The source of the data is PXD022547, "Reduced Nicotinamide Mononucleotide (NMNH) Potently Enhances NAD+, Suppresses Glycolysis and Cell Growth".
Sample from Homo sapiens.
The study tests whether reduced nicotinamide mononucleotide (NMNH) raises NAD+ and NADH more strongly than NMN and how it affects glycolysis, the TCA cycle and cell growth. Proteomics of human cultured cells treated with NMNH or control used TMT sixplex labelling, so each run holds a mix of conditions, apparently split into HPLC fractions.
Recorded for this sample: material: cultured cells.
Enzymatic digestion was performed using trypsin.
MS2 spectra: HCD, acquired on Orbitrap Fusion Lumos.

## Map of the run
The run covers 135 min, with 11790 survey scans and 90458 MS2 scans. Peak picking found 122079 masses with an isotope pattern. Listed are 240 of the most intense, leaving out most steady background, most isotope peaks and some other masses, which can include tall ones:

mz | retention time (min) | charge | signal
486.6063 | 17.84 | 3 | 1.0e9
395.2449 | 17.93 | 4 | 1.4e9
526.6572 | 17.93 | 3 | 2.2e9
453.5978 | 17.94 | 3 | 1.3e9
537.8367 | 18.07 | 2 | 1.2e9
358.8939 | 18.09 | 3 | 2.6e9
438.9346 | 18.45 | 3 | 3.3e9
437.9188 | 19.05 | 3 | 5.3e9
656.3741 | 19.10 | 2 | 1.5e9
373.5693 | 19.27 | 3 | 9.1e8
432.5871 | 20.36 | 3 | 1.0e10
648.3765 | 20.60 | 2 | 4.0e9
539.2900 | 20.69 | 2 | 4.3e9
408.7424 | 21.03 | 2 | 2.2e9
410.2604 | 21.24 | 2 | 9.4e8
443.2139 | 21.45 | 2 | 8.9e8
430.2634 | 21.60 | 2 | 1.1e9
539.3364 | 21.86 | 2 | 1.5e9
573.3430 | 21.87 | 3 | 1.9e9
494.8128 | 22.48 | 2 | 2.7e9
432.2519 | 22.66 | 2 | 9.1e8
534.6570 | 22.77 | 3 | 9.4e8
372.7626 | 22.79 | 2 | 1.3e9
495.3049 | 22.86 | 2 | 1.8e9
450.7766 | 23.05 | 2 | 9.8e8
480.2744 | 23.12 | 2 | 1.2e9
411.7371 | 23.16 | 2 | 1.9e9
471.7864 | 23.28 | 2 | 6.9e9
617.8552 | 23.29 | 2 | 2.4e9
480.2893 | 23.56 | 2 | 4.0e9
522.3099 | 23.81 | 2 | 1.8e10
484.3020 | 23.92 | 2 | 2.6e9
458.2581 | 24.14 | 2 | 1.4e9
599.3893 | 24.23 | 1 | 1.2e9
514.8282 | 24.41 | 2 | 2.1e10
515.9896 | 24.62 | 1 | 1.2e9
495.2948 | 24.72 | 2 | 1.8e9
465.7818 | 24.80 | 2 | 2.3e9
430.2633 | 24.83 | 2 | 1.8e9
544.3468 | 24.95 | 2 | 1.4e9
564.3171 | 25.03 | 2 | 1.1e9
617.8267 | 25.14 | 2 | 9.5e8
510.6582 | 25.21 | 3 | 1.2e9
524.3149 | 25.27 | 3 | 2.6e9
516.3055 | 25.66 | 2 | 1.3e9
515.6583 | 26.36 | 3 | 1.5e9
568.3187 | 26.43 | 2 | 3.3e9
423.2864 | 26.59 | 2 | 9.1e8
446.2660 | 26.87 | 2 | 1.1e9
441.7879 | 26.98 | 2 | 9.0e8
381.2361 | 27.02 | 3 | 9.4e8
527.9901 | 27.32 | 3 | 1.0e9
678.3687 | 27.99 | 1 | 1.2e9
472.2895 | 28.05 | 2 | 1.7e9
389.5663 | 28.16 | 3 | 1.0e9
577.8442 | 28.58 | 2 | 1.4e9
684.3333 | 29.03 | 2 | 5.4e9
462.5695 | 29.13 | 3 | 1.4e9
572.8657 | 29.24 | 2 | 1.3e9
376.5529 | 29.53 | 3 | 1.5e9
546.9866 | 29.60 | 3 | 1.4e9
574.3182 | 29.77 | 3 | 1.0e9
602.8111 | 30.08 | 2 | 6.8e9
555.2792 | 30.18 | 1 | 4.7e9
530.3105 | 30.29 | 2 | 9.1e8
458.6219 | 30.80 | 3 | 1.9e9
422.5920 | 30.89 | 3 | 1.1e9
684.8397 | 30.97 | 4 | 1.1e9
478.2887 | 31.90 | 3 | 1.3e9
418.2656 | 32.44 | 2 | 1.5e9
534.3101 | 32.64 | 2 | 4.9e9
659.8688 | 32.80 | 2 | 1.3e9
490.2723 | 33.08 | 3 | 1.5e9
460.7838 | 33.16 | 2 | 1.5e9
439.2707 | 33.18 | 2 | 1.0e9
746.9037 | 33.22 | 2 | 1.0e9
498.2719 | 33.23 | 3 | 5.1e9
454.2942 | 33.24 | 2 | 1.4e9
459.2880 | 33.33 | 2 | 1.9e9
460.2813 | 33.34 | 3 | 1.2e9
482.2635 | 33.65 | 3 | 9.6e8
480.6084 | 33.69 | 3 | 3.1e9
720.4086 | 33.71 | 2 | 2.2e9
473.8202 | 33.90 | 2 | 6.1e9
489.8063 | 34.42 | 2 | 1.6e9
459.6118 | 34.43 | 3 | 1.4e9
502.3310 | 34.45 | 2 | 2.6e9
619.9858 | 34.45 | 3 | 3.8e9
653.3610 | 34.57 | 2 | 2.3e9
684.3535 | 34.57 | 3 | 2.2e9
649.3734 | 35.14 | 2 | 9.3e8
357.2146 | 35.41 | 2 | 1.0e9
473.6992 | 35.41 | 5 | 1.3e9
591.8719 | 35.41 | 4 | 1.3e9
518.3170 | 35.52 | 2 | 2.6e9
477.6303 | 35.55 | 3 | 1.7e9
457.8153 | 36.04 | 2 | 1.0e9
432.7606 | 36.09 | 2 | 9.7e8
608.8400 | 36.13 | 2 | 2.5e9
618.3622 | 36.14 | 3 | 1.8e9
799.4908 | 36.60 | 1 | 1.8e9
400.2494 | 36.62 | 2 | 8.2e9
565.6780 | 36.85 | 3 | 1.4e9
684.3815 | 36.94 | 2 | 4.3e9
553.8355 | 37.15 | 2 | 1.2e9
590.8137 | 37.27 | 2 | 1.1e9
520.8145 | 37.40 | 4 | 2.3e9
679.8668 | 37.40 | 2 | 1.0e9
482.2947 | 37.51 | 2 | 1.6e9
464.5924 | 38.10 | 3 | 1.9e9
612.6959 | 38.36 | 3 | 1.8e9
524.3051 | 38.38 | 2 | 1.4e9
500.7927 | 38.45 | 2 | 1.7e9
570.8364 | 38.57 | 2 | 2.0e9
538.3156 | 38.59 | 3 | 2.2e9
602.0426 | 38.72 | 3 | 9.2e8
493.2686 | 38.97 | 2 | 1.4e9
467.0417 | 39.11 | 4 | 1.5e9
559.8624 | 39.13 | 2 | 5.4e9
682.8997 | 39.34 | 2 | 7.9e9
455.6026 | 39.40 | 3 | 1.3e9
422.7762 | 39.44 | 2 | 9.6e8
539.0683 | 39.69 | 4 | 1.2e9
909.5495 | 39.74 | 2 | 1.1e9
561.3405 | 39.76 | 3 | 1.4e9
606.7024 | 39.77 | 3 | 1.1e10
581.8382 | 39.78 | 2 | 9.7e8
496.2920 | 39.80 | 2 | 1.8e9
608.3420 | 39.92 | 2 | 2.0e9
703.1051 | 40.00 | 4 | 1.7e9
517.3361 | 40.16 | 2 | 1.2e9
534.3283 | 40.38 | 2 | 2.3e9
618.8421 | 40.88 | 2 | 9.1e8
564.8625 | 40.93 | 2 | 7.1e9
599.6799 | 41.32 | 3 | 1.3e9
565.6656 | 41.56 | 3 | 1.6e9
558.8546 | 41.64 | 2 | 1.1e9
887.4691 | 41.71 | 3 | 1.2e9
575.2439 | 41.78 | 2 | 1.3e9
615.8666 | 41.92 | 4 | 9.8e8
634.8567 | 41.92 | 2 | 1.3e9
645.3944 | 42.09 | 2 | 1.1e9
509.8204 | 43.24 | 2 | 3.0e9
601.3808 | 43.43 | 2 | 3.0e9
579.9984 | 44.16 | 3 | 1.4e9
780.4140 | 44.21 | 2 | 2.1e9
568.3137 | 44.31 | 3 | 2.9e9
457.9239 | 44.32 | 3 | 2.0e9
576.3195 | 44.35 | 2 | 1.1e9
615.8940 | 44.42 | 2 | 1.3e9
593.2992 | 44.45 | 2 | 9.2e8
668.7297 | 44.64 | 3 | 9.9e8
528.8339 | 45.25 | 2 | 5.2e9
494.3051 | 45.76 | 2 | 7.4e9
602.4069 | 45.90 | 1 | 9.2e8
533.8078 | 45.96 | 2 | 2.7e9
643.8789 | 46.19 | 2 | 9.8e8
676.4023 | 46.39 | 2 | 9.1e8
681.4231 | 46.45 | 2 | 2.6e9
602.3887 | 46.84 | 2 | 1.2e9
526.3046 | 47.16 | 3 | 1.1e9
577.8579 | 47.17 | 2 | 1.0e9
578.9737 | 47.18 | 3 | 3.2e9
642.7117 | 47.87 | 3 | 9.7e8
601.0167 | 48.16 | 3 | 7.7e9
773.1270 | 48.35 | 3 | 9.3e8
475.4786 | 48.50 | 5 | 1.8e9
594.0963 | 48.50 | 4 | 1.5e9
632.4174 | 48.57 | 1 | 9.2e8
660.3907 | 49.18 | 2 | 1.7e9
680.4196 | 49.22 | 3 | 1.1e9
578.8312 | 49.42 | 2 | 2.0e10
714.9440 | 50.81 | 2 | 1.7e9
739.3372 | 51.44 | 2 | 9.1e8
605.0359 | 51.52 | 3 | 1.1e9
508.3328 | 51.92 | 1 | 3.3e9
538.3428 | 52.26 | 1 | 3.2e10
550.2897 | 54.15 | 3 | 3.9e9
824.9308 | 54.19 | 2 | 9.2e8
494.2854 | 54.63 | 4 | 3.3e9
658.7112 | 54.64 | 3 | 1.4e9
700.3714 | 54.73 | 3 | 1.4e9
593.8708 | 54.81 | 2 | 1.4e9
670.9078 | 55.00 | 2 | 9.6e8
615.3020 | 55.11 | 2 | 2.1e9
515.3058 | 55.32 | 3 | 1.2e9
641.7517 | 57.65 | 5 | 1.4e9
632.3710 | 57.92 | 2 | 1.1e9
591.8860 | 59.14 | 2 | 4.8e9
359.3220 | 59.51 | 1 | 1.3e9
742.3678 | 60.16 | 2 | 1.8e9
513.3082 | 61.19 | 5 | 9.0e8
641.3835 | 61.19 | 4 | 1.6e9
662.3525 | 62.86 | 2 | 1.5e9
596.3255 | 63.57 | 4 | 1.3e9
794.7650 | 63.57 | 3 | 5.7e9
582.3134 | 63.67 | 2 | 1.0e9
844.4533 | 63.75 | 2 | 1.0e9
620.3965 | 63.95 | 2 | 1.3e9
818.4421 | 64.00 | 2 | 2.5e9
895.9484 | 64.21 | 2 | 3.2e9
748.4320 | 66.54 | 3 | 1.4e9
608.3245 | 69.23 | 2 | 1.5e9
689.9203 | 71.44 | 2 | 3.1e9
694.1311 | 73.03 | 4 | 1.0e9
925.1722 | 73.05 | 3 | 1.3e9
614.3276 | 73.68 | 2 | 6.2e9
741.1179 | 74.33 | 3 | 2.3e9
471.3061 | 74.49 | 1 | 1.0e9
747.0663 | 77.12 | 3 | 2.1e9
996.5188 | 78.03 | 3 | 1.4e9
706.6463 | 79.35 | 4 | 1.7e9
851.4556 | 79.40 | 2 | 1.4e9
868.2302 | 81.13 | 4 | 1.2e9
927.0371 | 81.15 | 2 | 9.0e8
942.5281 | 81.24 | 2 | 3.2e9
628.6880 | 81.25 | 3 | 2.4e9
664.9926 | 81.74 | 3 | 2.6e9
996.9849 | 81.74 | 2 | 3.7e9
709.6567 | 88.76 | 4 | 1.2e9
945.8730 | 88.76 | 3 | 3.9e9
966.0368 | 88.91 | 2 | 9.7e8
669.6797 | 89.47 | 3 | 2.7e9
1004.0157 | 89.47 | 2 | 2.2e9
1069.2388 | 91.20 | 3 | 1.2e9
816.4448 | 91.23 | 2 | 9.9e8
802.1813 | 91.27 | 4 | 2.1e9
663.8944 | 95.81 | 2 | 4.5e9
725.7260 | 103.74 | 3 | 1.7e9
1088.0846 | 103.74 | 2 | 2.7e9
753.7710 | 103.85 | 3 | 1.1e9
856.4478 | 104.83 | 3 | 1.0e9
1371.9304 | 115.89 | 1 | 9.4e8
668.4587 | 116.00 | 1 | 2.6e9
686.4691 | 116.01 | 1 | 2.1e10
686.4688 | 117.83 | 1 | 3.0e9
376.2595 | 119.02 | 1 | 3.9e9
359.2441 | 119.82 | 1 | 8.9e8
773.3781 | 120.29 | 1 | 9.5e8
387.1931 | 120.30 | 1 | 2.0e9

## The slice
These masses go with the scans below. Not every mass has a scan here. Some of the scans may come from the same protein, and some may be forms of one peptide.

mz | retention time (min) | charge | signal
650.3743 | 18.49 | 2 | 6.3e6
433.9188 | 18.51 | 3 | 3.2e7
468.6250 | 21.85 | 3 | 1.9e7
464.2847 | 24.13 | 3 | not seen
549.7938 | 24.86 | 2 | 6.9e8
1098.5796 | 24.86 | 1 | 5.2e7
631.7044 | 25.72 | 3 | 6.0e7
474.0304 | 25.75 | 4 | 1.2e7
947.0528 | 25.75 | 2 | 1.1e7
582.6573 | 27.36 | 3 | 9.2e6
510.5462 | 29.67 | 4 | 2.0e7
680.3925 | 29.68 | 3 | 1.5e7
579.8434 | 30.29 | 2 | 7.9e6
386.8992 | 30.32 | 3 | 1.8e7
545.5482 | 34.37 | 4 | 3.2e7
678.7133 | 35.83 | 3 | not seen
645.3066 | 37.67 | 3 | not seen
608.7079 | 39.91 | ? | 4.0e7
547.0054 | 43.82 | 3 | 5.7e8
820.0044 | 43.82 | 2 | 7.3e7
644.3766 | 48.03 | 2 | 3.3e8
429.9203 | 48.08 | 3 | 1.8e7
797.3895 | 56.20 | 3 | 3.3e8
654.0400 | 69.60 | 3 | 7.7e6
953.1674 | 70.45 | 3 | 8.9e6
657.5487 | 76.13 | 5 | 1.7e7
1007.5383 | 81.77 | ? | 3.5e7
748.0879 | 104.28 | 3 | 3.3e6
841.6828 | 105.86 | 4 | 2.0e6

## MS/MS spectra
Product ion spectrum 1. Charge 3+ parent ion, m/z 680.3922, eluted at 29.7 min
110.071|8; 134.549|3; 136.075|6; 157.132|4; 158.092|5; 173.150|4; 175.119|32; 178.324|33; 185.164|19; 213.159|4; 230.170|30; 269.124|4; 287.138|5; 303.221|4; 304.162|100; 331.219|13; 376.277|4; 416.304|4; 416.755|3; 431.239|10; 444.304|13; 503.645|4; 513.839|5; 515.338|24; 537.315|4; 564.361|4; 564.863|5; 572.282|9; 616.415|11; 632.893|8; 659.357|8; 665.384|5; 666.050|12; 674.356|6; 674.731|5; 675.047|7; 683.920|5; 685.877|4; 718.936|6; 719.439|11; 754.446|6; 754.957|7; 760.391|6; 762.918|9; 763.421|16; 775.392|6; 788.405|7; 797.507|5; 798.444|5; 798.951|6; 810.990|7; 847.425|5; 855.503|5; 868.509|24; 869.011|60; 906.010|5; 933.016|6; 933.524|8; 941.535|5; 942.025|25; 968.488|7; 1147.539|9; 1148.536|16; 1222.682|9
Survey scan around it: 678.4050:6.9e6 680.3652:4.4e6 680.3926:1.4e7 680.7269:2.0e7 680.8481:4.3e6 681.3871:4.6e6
Peak labels: y1 = 175.119, y2 = 304.162, y6 = 674.356, y7 = 775.392, y10++ = 685.877, y12++ = 762.918, y13++ = 798.444, b1 = 331.219, b2 = 444.304, b3 = 515.338, b6++ = 513.839, b7++ = 564.361, b8++ = 632.893, b10++ = 718.936, b11++ = 754.446, b12++ = 810.990, b13++ = 868.509, b14++ = 933.016, y1-NH3 = 158.092, y2-NH3 = 287.138, a1 = 303.221, a2 = 416.304, Imm-H = 110.071, intact tag = 230.170, b7++ isotope = 564.863, y12++ isotope = 763.421, y13++ isotope = 798.951, b14++ isotope = 933.524
Hits:
- (tmt)-TIAPGK(tmt)THTAAIDER, 99%

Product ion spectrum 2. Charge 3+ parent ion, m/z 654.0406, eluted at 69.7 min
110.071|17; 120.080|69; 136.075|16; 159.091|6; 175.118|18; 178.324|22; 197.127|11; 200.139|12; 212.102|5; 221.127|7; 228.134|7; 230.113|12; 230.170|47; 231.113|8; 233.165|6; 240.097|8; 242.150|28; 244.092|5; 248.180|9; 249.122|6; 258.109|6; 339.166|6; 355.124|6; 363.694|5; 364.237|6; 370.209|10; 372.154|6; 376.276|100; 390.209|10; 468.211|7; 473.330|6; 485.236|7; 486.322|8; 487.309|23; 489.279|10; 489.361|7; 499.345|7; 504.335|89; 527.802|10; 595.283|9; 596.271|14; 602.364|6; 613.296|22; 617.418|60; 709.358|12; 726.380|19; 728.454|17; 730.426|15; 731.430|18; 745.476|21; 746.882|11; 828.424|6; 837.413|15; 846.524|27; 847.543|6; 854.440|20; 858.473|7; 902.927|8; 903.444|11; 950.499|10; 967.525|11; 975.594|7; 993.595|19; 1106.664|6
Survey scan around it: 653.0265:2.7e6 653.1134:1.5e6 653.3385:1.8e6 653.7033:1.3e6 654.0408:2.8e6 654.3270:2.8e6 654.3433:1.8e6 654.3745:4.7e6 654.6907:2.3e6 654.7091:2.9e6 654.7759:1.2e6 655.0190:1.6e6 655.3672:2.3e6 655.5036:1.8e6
Peak labels: y1 = 376.276, y2 = 504.335, y3 = 617.418, y4 = 745.476, y5 = 846.524, y6 = 993.595, y7 = 1106.664, y10++ = 731.430, b2 = 242.150, b3 = 370.209, b5 = 613.296, b6 = 726.380, b7 = 854.440, b8 = 967.525, y2-H2O = 486.322, y2-NH3 = 487.309, y4-NH3 = 728.454, y6-H2O = 975.594, b5-H2O = 595.283, b5-NH3 = 596.271, b6-NH3 = 709.358, b7-NH3 = 837.413, b8-NH3 = 950.499, int(NL-CO) = 200.139, int(TQ-H2O) = 212.102, int(FT-CO) = 221.127, int(NL) = 228.134, int(TQ) = 230.113, int(FT-H2O) = 231.113, int(QE-H2O) = 240.097, int(EN) = 244.092, int(FT) = 249.122, int(QE) = 258.109, int(QEN) = 372.154, int(QENL) = 485.236, Imm-F = 120.080, intact tag = 230.170
Hits:
- LQQENLQIFTQLQK(tmt), 99%

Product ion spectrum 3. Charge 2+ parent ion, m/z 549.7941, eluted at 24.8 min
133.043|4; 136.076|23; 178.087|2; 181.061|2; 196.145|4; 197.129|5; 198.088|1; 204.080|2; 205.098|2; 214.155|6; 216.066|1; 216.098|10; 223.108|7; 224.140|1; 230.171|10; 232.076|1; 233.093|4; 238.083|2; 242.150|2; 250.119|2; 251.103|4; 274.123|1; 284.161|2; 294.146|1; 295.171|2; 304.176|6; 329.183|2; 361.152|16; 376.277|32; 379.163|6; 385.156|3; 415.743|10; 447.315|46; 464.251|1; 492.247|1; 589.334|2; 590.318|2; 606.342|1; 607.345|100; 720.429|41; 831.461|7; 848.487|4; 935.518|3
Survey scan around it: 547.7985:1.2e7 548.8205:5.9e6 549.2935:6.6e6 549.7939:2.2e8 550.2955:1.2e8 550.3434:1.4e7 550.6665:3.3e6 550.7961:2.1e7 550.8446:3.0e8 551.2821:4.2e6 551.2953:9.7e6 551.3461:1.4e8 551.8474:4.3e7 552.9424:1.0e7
Peak labels: y1 = 376.277, y2 = 447.315, y3 = 607.345, y4 = 720.429, y5 = 848.487, y6 = 935.518, b2 = 251.103, b3 = 379.163, b4 = 492.247, y3-H2O = 589.334, y3-NH3 = 590.318, y5-NH3 = 831.461, b2-H2O = 233.093, b3-H2O = 361.152, a2 = 223.108, a4 = 464.251, int(SQ-H2O) = 198.088, int(C(cam)A-CO) = 204.080, int(QI-CO) = 214.155, int(SQ) = 216.098, int(C(cam)A) = 232.076, int(QI) = 242.150, int(IC(cam)) = 274.123, int(SQI) = 329.183, Imm-C(cam) = 133.043, Imm-Y = 136.076, intact tag = 230.171
Hits:
- YSQIC(cam)AK(tmt), 99%

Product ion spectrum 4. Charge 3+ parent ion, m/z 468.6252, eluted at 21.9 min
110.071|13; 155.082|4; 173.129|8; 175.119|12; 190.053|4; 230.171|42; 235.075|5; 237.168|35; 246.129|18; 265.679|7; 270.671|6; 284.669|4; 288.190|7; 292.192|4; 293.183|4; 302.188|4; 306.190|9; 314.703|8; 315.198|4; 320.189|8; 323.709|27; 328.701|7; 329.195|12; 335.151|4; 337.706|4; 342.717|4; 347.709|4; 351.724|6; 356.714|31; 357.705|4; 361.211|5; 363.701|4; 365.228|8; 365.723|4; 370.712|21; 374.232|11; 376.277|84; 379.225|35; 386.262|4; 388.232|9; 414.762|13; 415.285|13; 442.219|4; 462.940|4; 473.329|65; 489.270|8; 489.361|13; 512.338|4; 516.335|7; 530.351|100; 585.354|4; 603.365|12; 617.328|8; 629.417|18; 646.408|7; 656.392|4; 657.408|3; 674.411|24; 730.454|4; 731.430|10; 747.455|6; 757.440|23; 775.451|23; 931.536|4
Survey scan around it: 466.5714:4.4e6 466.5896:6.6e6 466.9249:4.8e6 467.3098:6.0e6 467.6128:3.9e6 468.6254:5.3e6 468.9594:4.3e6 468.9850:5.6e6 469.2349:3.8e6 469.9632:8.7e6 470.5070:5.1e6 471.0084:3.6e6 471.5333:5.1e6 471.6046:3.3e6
Peak labels: y1 = 376.277, y2 = 473.329, y2++ = 237.168, y5 = 775.451, y5++ = 388.232, b2 = 415.285, b3 = 516.335, b4 = 629.417, b7 = 931.536, y5-H2O = 757.440, y5-H2O++ = 379.225, intact tag = 230.171
Hits:
- GK(tmt)TLSSQPK(tmt), 95%

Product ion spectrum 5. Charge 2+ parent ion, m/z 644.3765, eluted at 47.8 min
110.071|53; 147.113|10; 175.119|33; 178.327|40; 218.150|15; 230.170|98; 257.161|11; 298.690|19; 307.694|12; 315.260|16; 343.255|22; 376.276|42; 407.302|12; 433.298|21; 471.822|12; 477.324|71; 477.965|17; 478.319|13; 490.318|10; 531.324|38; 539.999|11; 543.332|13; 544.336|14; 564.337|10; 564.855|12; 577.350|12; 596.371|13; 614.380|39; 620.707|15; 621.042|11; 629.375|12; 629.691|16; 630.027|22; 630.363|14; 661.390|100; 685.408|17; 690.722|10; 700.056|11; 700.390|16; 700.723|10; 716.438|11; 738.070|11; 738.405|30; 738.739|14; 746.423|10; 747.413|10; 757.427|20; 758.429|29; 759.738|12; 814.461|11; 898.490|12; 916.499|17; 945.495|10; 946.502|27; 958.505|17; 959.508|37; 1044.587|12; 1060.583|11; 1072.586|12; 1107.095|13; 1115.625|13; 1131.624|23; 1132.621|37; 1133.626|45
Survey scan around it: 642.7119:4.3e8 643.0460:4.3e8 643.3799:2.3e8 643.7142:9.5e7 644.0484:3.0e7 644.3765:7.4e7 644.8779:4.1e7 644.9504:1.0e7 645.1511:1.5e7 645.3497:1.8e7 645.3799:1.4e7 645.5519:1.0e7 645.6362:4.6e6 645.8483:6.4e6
Peak labels: y1 = 175.119, y5 = 531.324, y9 = 945.495, b1 = 343.255, b3 = 543.332, b5 = 757.427, y2-NH3 = 257.161, a1 = 315.260, intact tag = 230.170
Hits:
- (tmt)-IAEVDASVVR, 90%

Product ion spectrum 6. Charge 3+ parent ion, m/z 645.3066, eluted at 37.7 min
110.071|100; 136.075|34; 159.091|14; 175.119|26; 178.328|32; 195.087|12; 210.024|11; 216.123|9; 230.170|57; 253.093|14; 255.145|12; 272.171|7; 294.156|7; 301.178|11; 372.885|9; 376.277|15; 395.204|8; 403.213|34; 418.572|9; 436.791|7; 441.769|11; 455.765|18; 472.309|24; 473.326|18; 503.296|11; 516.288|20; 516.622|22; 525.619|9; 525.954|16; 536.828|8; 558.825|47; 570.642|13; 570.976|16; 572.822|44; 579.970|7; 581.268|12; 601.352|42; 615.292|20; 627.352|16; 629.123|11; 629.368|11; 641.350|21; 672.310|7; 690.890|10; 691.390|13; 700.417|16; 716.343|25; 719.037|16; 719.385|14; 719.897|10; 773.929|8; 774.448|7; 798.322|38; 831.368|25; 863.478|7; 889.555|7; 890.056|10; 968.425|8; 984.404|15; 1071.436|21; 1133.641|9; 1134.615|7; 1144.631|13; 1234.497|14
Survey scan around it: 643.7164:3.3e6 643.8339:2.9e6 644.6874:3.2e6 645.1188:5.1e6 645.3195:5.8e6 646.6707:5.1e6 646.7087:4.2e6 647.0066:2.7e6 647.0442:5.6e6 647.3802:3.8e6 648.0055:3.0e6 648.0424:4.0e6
Peak labels: y1 = 175.119, y3 = 395.204, y5 = 581.268, y7 = 798.322, y8 = 984.404, y9 = 1071.436, y10 = 1234.497, b2 = 472.309, b3 = 601.352, b3++ = 301.178, b4 = 700.417, b5 = 863.478, Imm-Y = 136.075, Imm-W = 159.091, intact tag = 230.170
Hits:
- NK(tmt)EVYSWGC(cam)GEYGR, 99%

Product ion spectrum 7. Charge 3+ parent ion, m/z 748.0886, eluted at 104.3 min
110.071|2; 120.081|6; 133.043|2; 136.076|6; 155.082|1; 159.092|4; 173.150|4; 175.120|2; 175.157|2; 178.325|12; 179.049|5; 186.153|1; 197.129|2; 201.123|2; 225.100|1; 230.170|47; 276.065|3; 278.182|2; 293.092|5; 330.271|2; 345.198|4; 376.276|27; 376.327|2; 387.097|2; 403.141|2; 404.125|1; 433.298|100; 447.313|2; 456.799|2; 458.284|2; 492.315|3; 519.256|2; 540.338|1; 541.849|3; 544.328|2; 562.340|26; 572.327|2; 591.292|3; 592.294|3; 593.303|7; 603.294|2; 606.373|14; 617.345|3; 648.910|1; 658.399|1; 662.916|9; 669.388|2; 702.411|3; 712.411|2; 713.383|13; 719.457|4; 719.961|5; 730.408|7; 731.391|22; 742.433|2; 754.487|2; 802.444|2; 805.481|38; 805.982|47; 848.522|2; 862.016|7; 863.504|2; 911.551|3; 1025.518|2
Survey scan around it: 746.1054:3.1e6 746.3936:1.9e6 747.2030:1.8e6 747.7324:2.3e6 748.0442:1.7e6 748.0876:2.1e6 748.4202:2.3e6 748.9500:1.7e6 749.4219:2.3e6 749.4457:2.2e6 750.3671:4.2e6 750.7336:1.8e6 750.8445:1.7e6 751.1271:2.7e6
Peak labels: y1 = 179.049, y2 = 293.092, b1 = 345.198, b2 = 458.284, b4++ = 456.799, b5++ = 492.315, b6++ = 541.849, b7++ = 606.373, b8++ = 662.916, b9++ = 719.457, b11++ = 805.481, b12++ = 862.016, b13++ = 911.551, y2-NH3 = 276.065, y3-H2O = 403.141, y3-NH3 = 404.125, Imm-C(cam) = 133.043, intact tag = 230.170, b9++ isotope = 719.961, b11++ isotope = 805.982
Hits:
- (tmt)-DLPK(tmt)AVELLGDIVQNC(cam), 99%

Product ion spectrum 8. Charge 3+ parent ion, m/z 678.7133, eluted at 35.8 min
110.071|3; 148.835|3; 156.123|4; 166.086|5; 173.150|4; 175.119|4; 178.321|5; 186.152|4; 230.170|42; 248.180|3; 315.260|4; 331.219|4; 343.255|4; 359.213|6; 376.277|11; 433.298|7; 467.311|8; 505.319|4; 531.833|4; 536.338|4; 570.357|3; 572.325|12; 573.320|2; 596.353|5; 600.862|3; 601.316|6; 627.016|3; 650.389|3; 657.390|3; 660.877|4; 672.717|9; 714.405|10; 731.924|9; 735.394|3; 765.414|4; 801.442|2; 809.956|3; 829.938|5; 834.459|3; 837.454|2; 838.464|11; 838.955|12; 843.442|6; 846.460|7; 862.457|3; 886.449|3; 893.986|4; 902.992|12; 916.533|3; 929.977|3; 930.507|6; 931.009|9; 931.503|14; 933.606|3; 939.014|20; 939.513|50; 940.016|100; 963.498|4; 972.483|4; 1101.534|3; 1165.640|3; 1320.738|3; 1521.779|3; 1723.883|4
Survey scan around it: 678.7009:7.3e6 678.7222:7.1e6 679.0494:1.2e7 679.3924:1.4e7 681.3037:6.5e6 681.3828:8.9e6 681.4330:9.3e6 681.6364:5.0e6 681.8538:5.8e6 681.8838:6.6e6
Peak labels: y1 = 376.277, y2 = 505.319, y4 = 933.606, y4++ = 467.311, y5++ = 531.833, y6++ = 596.353, y7 = 1320.738, y7++ = 660.877, y11++ = 809.956, y12++ = 838.464, b1 = 359.213, b5 = 601.316, b6 = 714.405, b7 = 843.442, b8 = 972.483, b9 = 1101.534, b11++ = 765.414, b12++ = 829.938, y11-NH3++ = 801.442, a1 = 331.219, a5 = 573.320, precursor-H2O+++ = 672.717, intact tag = 230.170
Hits:
- (tmt)-EGGGAIEEEAK(tmt)EK(tmt), 99%
Looks chimeric with: (tmt)-INDYVEK(tmt)GSHGK(tmt), charge 3, m/z 678.72; its peaks: y2 = 433.298, y3 = 570.357, b3 = 572.325, y4 = 657.390, b4 = 735.394, b5 = 834.459, b6 = 963.498

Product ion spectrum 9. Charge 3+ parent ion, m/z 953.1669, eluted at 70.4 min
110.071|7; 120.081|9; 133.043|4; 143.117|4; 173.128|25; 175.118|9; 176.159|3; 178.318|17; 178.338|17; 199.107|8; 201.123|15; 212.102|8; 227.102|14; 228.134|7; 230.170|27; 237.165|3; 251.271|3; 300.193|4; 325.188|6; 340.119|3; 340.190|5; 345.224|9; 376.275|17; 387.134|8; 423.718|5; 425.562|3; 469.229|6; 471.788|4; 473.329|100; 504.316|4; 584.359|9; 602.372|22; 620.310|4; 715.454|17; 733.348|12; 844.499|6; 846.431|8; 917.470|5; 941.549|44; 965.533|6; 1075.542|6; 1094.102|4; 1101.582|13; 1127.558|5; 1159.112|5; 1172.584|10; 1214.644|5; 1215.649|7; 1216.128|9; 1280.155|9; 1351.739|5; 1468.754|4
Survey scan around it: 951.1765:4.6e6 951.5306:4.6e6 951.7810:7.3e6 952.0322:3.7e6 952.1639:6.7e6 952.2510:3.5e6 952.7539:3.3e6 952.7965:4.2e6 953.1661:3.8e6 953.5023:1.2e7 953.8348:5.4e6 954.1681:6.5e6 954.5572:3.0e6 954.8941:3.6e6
Peak labels: y1 = 376.275, y2 = 473.329, y2++ = 237.165, y3 = 602.372, y4 = 715.454, y5 = 844.499, y6 = 941.549, y7 = 1101.582, b2 = 201.123, b3 = 300.193, b10 = 1172.584, y3-H2O = 584.359, a2 = 173.128, int(PE-CO) = 199.107, int(PN) = 212.102, int(PE) = 227.102, int(VQ) = 228.134, int(PNI) = 325.188, int(C(cam)PE) = 387.134, int(PEIE) = 469.229, Imm-F = 120.081, Imm-C(cam) = 133.043, intact tag = 230.170
Hits:
- SLVQNNC(cam)LSRPNIFLC(cam)PEIEPK(tmt), 99%

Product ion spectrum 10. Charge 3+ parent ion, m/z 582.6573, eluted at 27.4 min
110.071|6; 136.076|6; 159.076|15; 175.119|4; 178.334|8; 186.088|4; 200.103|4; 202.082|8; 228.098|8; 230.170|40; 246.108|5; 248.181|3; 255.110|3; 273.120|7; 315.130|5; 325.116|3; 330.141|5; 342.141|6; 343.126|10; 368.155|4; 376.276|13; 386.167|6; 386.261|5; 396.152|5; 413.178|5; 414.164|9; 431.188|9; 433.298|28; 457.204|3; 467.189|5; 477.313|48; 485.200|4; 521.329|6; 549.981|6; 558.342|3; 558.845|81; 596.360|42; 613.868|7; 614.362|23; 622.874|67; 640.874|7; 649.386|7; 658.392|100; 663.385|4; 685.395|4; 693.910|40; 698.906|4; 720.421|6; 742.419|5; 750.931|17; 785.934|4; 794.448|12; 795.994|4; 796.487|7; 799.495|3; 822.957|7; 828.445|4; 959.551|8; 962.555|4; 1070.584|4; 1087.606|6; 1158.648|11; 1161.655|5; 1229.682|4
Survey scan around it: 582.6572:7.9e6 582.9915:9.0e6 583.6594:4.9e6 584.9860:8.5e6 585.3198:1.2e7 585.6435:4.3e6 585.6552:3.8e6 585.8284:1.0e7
Peak labels: y1 = 376.276, y2 = 433.298, y3 = 596.360, y4++ = 477.313, y5++ = 558.845, y6++ = 622.874, y7++ = 658.392, y8++ = 693.910, y9++ = 750.931, y10++ = 794.448, y11++ = 822.957, b2 = 159.076, b3 = 246.108, b5 = 431.188, y6-NH3++ = 614.362, y8-NH3++ = 685.395, y9-NH3++ = 742.419, y10-NH3++ = 785.934, b3-H2O = 228.098, b4-H2O = 342.141, b4-NH3 = 343.126, b5-H2O = 413.178, b5-NH3 = 414.164, b6-NH3 = 485.200, int(NA) = 186.088, int(AQ) = 200.103, int(SN) = 202.082, int(SNA-H2O) = 255.110, int(SNA) = 273.120, int(GSNA) = 330.141, int(YK(tmt)) = 521.329, int(QYK(tmt)) = 649.386, int(AQYK(tmt)) = 720.421, Imm-Y = 136.076, intact tag = 230.170
Hits:
- TGSNAAQYK(tmt)YGK(tmt), 99%

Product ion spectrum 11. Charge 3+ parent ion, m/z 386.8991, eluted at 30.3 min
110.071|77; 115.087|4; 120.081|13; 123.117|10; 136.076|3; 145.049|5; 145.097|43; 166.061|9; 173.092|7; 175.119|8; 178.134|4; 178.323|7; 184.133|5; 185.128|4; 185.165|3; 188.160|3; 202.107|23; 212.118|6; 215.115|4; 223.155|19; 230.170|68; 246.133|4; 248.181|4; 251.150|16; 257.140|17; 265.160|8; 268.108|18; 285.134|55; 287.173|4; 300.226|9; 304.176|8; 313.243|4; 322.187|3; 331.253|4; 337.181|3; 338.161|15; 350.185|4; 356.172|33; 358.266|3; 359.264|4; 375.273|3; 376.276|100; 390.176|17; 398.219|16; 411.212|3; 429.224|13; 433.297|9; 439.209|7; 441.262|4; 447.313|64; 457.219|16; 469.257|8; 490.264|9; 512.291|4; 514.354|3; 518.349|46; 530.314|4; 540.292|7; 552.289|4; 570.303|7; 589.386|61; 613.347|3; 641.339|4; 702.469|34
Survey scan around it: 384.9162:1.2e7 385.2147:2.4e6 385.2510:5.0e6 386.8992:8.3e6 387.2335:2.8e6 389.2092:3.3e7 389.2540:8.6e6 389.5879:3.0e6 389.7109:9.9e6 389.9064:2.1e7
Peak labels: y1 = 376.276, y2 = 447.313, y3 = 518.349, y4 = 589.386, y5 = 702.469, b2 = 173.092, b4 = 457.219, b5 = 570.303, b6 = 641.339, y1-H2O = 358.266, b4-H2O = 439.209, b5-H2O = 552.289, a2 = 145.097, a4 = 429.224, a6 = 613.347, int(LA) = 185.128, int(HL-CO) = 223.155, int(HL) = 251.150, int(FH-CO) = 257.140, int(FH) = 285.134, int(HLA) = 322.187, int(AFH) = 356.172, int(FHL) = 398.219, int(AFHL) = 469.257, Imm-H = 110.071, Imm-F = 120.081, intact tag = 230.170
Hits:
- TAFHLAAAK(tmt), 99%

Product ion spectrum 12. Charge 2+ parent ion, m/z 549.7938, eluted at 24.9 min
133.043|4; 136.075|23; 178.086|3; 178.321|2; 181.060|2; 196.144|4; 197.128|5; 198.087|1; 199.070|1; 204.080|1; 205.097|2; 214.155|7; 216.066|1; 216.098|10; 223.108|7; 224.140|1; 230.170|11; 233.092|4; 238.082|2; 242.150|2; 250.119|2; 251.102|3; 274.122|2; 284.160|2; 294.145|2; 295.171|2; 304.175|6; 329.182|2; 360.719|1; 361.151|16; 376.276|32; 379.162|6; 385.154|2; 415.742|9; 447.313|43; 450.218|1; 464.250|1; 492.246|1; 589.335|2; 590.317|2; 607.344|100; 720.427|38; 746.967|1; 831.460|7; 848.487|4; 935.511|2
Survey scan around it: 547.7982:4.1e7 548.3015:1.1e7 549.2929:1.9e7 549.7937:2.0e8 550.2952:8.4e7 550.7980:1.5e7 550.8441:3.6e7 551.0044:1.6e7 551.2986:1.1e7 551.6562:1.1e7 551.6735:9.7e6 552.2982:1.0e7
The same precursor as scan 3 and at about the same time. The peaks in common include that scan's b3, b4, y1, y2, y3, y4, y5 and y6.
Peak labels: y1 = 376.276, y2 = 447.313, y3 = 607.344, y4 = 720.427, y4++ = 360.719, y5 = 848.487, y6 = 935.511, b2 = 251.102, b3 = 379.162, b4 = 492.246, y3-H2O = 589.335, y3-NH3 = 590.317, y5-NH3 = 831.460, b2-H2O = 233.092, b3-H2O = 361.151, a2 = 223.108, a4 = 464.250, int(SQ-H2O) = 198.087, int(QI-CO) = 214.155, int(SQ) = 216.098, int(QI) = 242.150, int(IC(cam)) = 274.122, int(SQI) = 329.182, Imm-C(cam) = 133.043, Imm-Y = 136.075, intact tag = 230.170
Hits:
- YSQIC(cam)AK(tmt), 99%

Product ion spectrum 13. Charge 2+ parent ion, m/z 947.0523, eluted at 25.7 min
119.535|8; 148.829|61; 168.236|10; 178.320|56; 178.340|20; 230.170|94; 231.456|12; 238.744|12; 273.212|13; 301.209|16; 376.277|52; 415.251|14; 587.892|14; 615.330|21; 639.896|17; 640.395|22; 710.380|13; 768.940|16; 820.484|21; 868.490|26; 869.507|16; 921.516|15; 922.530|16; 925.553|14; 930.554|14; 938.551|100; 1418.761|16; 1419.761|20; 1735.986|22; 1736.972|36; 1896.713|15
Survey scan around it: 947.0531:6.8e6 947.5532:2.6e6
Peak labels: y1 = 376.277, y6 = 820.484, y7 = 921.516, y8++ = 639.896, b1 = 301.209, b2 = 415.251, b4 = 615.330, b10 = 1418.761, a1 = 273.212, precursor-NH3++ = 938.551, intact tag = 230.170, y8++ isotope = 640.395, b10 isotope = 1419.761
Hits:
- (tmt)-ANAEK(tmt)TSGSNVK(tmt), 99%

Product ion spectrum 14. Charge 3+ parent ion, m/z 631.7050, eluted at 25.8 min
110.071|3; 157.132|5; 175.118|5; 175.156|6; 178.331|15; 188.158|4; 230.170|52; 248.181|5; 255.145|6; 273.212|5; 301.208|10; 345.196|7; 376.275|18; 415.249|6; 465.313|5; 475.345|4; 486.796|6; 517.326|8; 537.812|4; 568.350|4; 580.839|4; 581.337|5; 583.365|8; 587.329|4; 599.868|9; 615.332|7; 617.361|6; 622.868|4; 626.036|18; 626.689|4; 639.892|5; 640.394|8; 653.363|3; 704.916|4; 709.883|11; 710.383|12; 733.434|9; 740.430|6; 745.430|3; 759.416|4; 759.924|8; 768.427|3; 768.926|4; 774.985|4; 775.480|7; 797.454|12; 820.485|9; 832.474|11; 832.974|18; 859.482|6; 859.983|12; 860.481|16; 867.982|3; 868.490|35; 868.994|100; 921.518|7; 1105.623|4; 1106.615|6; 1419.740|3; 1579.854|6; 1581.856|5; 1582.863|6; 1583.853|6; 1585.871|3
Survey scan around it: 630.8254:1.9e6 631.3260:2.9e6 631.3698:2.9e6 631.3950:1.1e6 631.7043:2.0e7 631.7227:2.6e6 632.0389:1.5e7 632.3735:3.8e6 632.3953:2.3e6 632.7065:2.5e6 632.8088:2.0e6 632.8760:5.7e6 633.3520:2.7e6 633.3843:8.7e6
The same neutral mass as scan 13, at another charge and at about the same time. Shared peaks include scan 13's b1, b2, b4, y1, y6, y7 and y8++.
Peak labels: y1 = 376.275, y2 = 475.345, y5 = 733.434, y6 = 820.485, y7 = 921.518, y8++ = 639.892, b1 = 301.208, b2 = 415.249, b4 = 615.332, b5++ = 486.796, b7++ = 580.839, b10++ = 709.883, b11++ = 759.416, a1 = 273.212, precursor-NH3+++ = 626.036, intact tag = 230.170, b7++ isotope = 581.337, y8++ isotope = 640.394, b10++ isotope = 710.383
Hits:
- (tmt)-ANAEK(tmt)TSGSNVK(tmt), 99%

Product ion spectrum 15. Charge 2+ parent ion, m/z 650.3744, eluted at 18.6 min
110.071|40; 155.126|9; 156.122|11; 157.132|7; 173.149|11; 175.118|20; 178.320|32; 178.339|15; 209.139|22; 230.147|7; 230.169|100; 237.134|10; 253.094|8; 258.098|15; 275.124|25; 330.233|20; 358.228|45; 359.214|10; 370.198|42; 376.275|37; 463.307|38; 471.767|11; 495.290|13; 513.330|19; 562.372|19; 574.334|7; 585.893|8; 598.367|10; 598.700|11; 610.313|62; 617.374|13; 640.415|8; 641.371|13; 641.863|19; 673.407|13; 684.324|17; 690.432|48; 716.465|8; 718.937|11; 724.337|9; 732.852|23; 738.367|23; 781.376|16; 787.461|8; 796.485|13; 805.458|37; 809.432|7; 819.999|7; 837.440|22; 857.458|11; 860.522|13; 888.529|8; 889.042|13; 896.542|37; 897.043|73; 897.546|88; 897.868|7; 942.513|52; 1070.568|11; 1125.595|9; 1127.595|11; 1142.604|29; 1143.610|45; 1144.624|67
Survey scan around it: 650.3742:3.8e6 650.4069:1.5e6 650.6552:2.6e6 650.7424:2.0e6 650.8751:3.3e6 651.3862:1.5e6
Peak labels: y1 = 376.275, y2 = 463.307, y3 = 562.372, y4 = 690.432, y5 = 805.458, y6 = 942.513, y6++ = 471.767, b1 = 358.228, b2 = 495.290, b3 = 610.313, b4 = 738.367, b5 = 837.440, y4-NH3 = 673.407, a1 = 330.233, precursor-H2O++ = 641.371, precursor-NH3++ = 641.863, Imm-H = 110.071, intact tag = 230.169
Hits:
- (tmt)-QHDQVSK(tmt), 99%

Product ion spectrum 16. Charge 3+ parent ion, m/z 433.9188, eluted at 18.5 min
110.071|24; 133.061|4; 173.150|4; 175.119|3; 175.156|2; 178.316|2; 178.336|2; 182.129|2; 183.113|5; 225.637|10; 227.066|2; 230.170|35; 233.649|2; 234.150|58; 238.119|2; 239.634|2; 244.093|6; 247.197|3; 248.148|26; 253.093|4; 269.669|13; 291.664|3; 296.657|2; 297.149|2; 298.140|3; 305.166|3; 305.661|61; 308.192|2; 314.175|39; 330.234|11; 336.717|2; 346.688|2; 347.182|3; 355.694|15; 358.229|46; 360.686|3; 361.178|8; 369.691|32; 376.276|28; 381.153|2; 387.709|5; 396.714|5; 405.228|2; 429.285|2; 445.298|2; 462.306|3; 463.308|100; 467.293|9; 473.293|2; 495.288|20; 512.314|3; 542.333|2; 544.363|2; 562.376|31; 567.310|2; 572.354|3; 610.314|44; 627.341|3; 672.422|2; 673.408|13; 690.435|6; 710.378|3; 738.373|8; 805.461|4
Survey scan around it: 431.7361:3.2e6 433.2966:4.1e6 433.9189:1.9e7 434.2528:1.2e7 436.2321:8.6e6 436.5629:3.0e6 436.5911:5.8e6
Same neutral mass as scan 15, in a different charge state and at about the same time. Recurring here: that scan's b2, b3, b4, y1, y2, y3, y4 and y5.
Peak labels: y1 = 376.276, y2 = 463.308, y3 = 562.376, y4 = 690.435, y5 = 805.461, b1 = 358.229, b2 = 495.288, b2++ = 248.148, b3 = 610.314, b3++ = 305.661, b4 = 738.373, b4++ = 369.691, y2-H2O = 445.298, y3-H2O = 544.363, y4-H2O = 672.422, y4-NH3 = 673.408, y4-H2O++ = 336.717, b2-NH3++ = 239.634, b3-H2O++ = 296.657, b3-NH3++ = 297.149, b4-H2O++ = 360.686, b4-NH3++ = 361.178, a1 = 330.234, a2 = 467.293, a4 = 710.378, int(DQ) = 244.093, int(HD) = 253.093, int(HDQ) = 381.153, Imm-H = 110.071, intact tag = 230.170
Hits:
- (tmt)-QHDQVSK(tmt), 99%

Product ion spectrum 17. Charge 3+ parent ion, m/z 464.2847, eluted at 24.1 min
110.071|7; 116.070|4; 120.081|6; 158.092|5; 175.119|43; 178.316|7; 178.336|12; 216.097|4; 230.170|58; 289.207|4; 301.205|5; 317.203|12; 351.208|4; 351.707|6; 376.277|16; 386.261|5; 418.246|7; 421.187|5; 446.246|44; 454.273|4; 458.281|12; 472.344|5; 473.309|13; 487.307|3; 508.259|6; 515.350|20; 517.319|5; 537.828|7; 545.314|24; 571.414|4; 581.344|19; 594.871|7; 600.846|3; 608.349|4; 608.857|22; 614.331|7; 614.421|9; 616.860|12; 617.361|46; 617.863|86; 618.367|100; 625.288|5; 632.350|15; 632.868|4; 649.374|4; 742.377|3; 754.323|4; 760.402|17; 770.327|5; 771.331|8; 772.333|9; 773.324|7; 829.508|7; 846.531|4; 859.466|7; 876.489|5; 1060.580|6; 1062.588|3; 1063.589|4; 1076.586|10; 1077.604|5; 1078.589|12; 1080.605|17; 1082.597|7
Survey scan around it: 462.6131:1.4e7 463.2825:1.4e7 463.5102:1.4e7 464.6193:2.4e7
Peak labels: y1 = 175.119, y5 = 846.531, y6++ = 473.309, y7++ = 537.828, b1 = 317.203, b2 = 446.246, b3 = 545.314, b4 = 632.350, b5 = 760.402, b6 = 859.466, b7++ = 608.857, y1-NH3 = 158.092, y2-NH3 = 515.350, y3-NH3 = 614.421, y5-NH3 = 829.508, b4-H2O = 614.331, a1 = 289.207, a2 = 418.246, a3 = 517.319, precursor-H2O+++ = 458.281, intact tag = 230.170
Hits:
- (tmt)-SEVSQVK(tmt)R, 99%

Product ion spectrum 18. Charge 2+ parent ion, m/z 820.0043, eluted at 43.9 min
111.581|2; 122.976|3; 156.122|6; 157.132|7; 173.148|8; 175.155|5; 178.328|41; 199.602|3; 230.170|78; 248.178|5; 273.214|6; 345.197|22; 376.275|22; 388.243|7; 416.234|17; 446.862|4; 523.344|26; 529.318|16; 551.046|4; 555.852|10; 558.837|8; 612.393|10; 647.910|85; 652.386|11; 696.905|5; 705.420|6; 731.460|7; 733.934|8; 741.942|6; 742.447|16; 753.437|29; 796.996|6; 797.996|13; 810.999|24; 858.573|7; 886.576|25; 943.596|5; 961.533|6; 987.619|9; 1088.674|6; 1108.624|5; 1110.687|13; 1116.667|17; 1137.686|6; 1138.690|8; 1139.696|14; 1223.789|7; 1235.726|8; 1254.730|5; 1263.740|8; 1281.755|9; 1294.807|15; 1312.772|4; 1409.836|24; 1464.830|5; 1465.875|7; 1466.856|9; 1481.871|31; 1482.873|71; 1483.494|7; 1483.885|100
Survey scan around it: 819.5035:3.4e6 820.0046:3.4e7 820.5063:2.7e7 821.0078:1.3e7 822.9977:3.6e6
Peak labels: y1 = 376.275, y2 = 523.344, y3 = 652.386, y4 = 753.437, y5 = 1110.687, y5++ = 555.852, y6++ = 612.393, y7 = 1294.807, y7++ = 647.910, b1 = 345.197, b2 = 416.234, b3 = 529.318, b4 = 886.576, b5 = 987.619, b6 = 1116.667, b6++ = 558.837, b7 = 1263.740, a2 = 388.243, a6 = 1088.674, precursor-H2O++ = 810.999, intact tag = 230.170
Hits:
- (tmt)-DALK(tmt)TEFK(tmt), 99%

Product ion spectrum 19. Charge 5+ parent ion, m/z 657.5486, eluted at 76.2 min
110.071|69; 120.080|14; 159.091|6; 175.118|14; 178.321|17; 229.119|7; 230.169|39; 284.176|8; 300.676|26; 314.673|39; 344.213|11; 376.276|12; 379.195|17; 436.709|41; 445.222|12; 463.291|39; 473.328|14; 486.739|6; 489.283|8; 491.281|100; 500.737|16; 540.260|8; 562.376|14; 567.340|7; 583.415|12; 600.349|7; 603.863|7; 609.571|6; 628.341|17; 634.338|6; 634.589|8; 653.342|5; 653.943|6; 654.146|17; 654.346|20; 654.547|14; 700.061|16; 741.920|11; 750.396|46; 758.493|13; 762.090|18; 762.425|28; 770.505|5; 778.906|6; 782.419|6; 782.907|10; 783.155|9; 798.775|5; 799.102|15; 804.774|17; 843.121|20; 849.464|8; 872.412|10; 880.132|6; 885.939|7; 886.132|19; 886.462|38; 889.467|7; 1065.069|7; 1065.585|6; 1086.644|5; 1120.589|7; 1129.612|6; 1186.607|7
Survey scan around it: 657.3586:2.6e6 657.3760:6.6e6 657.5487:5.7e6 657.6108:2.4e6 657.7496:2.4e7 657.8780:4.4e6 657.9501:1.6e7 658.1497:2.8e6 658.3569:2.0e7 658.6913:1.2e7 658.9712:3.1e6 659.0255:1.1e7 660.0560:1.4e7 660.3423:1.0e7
Peak labels: y1 = 175.118, y4 = 540.260, y5 = 653.342, y6 = 750.396, y7 = 849.464, y8++ = 603.863, y10++ = 741.920, y13+++ = 700.061, y14+++ = 762.090, y15+++ = 804.774, y16+++ = 843.121, y17+++ = 886.132, b2 = 344.213, b3 = 491.281, b4 = 628.341, b4++ = 314.673, b5++ = 379.195, b6 = 872.412, b6++ = 436.709, b7++ = 500.737, a3 = 463.291, a4 = 600.349, precursor-H2O^5 = 653.943, precursor-NH3^5 = 654.146, Imm-H = 110.071, Imm-F = 120.080, Imm-W = 159.091, intact tag = 230.169, precursor-NH3^5 isotope = 654.346, precursor-NH3^5 2nd isotope = 654.547, y14+++ isotope = 762.425, y17+++ isotope = 886.462
Hits:
- (tmt)-GGFHEDQWEK(tmt)EFEK(tmt)VPLFMSR, 99%

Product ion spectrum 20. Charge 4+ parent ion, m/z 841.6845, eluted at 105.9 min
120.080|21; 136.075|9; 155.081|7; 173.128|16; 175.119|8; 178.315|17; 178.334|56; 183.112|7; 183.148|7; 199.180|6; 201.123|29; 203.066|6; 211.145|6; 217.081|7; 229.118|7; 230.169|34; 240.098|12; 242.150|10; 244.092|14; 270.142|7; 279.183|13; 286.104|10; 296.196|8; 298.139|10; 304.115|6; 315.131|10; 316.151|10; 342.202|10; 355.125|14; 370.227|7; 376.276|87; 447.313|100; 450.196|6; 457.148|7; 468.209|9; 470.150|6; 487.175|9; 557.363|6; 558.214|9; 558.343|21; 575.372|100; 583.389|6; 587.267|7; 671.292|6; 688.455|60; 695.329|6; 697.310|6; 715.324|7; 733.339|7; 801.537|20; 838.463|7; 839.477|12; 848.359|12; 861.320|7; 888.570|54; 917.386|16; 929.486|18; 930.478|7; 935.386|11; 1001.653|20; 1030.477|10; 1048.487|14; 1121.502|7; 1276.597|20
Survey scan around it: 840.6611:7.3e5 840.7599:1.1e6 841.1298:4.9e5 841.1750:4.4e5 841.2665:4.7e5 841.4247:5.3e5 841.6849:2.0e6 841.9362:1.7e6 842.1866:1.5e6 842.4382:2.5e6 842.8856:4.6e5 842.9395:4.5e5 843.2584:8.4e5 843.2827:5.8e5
Peak labels: y1 = 376.276, y2 = 447.313, y3 = 575.372, y4 = 688.455, y5 = 801.537, y6 = 888.570, y7 = 1001.653, b2 = 201.123, b3 = 316.151, b8 = 733.339, b9 = 848.359, b10 = 935.386, b11 = 1048.487, b13 = 1276.597, y3-H2O = 557.363, y3-NH3 = 558.343, b2-H2O = 183.112, b3-H2O = 298.139, b6-H2O = 587.267, b8-H2O = 715.324, b10-H2O = 917.386, b11-H2O = 1030.477, a2 = 173.128, int(SD) = 203.066, int(SE) = 217.081, int(LD) = 229.118, int(LQ) = 242.150, int(DQ) = 244.092, int(DST-H2O) = 286.104, int(DST) = 304.115, int(ADQ) = 315.131, int(LLD) = 342.202, int(DQQD) = 487.175, intact tag = 230.169
Hits:
- LSDSTTGADSLLDISSEADQQDLLSLLQAK(tmt), 90%

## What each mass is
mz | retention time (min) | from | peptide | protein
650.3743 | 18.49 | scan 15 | (tmt)-QHDQVSK(tmt) | RAI14
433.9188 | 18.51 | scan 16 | (tmt)-QHDQVSK(tmt) | RAI14
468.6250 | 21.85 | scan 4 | GK(tmt)TLSSQPK(tmt) | AFAP1
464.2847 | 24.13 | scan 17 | (tmt)-SEVSQVK(tmt)R | RAI14
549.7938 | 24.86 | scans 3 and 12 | YSQIC(cam)AK(tmt) | ATP5F1E (or a close relative)
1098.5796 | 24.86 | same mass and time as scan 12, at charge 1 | YSQIC(cam)AK(tmt) | ATP5F1E (or a close relative)
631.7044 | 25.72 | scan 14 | (tmt)-ANAEK(tmt)TSGSNVK(tmt) | ATP5F1E
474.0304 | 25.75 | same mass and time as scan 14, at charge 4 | (tmt)-ANAEK(tmt)TSGSNVK(tmt) | ATP5F1E
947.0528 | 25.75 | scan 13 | (tmt)-ANAEK(tmt)TSGSNVK(tmt) | ATP5F1E
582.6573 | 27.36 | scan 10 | TGSNAAQYK(tmt)YGK(tmt) | AFAP1
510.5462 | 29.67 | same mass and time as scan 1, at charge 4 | (tmt)-TIAPGK(tmt)THTAAIDER | NEK9
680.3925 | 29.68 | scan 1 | (tmt)-TIAPGK(tmt)THTAAIDER | NEK9
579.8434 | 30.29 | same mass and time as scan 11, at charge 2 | TAFHLAAAK(tmt) | RAI14
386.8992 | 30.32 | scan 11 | TAFHLAAAK(tmt) | RAI14
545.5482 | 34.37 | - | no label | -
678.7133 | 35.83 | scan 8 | (tmt)-EGGGAIEEEAK(tmt)EK(tmt) | SMARCC2
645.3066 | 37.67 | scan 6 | NK(tmt)EVYSWGC(cam)GEYGR | NEK9
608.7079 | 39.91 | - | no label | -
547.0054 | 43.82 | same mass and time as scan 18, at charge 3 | (tmt)-DALK(tmt)TEFK(tmt) | ATP5F1E (or a close relative)
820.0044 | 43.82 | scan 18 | (tmt)-DALK(tmt)TEFK(tmt) | ATP5F1E (or a close relative)
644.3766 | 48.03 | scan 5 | (tmt)-IAEVDASVVR | UQCRC1
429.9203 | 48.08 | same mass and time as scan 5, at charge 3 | (tmt)-IAEVDASVVR | UQCRC1
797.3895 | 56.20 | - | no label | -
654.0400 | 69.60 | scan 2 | LQQENLQIFTQLQK(tmt) | NEK9
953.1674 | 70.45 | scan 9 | SLVQNNC(cam)LSRPNIFLC(cam)PEIEPK(tmt) | SMARCC2
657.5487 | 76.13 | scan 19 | (tmt)-GGFHEDQWEK(tmt)EFEK(tmt)VPLFMSR | TTC4
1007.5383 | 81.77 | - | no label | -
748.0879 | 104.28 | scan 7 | (tmt)-DLPK(tmt)AVELLGDIVQNC(cam) | UQCRC1
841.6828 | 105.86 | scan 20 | LSDSTTGADSLLDISSEADQQDLLSLLQAK(tmt) | RAI14

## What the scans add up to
- Scans 1, 2 and 6: 3 peptides of Serine/threonine-protein kinase Nek9 (NEK9, Q8TD19). These scans cover residues 498-511, 601-615 and 916-929 of its 979 residues.
- Scans 3, 12, 13, 14 and 18: 3 peptides of ATP synthase F(1) complex subunit epsilon, mitochondrial (ATP5F1E, P56381). These scans cover residues 15-21 and 25-44 of its 51 residues. 2 of the peptides could also come from a close relative.
- Scans 4 and 10: 2 peptides of Actin filament-associated protein 1 (AFAP1, Q8N556). These scans cover residues 527-535 and 546-557 of its 730 residues.
- Scans 5 and 7: 2 peptides of Cytochrome b-c1 complex subunit 1, mitochondrial (UQCRC1, P31930). These scans cover residues 139-154 and 433-442 of its 480 residues.
- Scans 8 and 9: 2 peptides of SWI/SNF complex subunit SMARCC2 (SMARCC2, Q8TAQ2). These scans cover residues 130-151 and 777-789 of its 1214 residues.
- Scans 11, 15, 16, 17 and 20: 4 peptides of Ankycorbin (RAI14, Q9P0K7). These scans cover residues 55-63, 255-261, 326-355 and 826-833 of its 980 residues.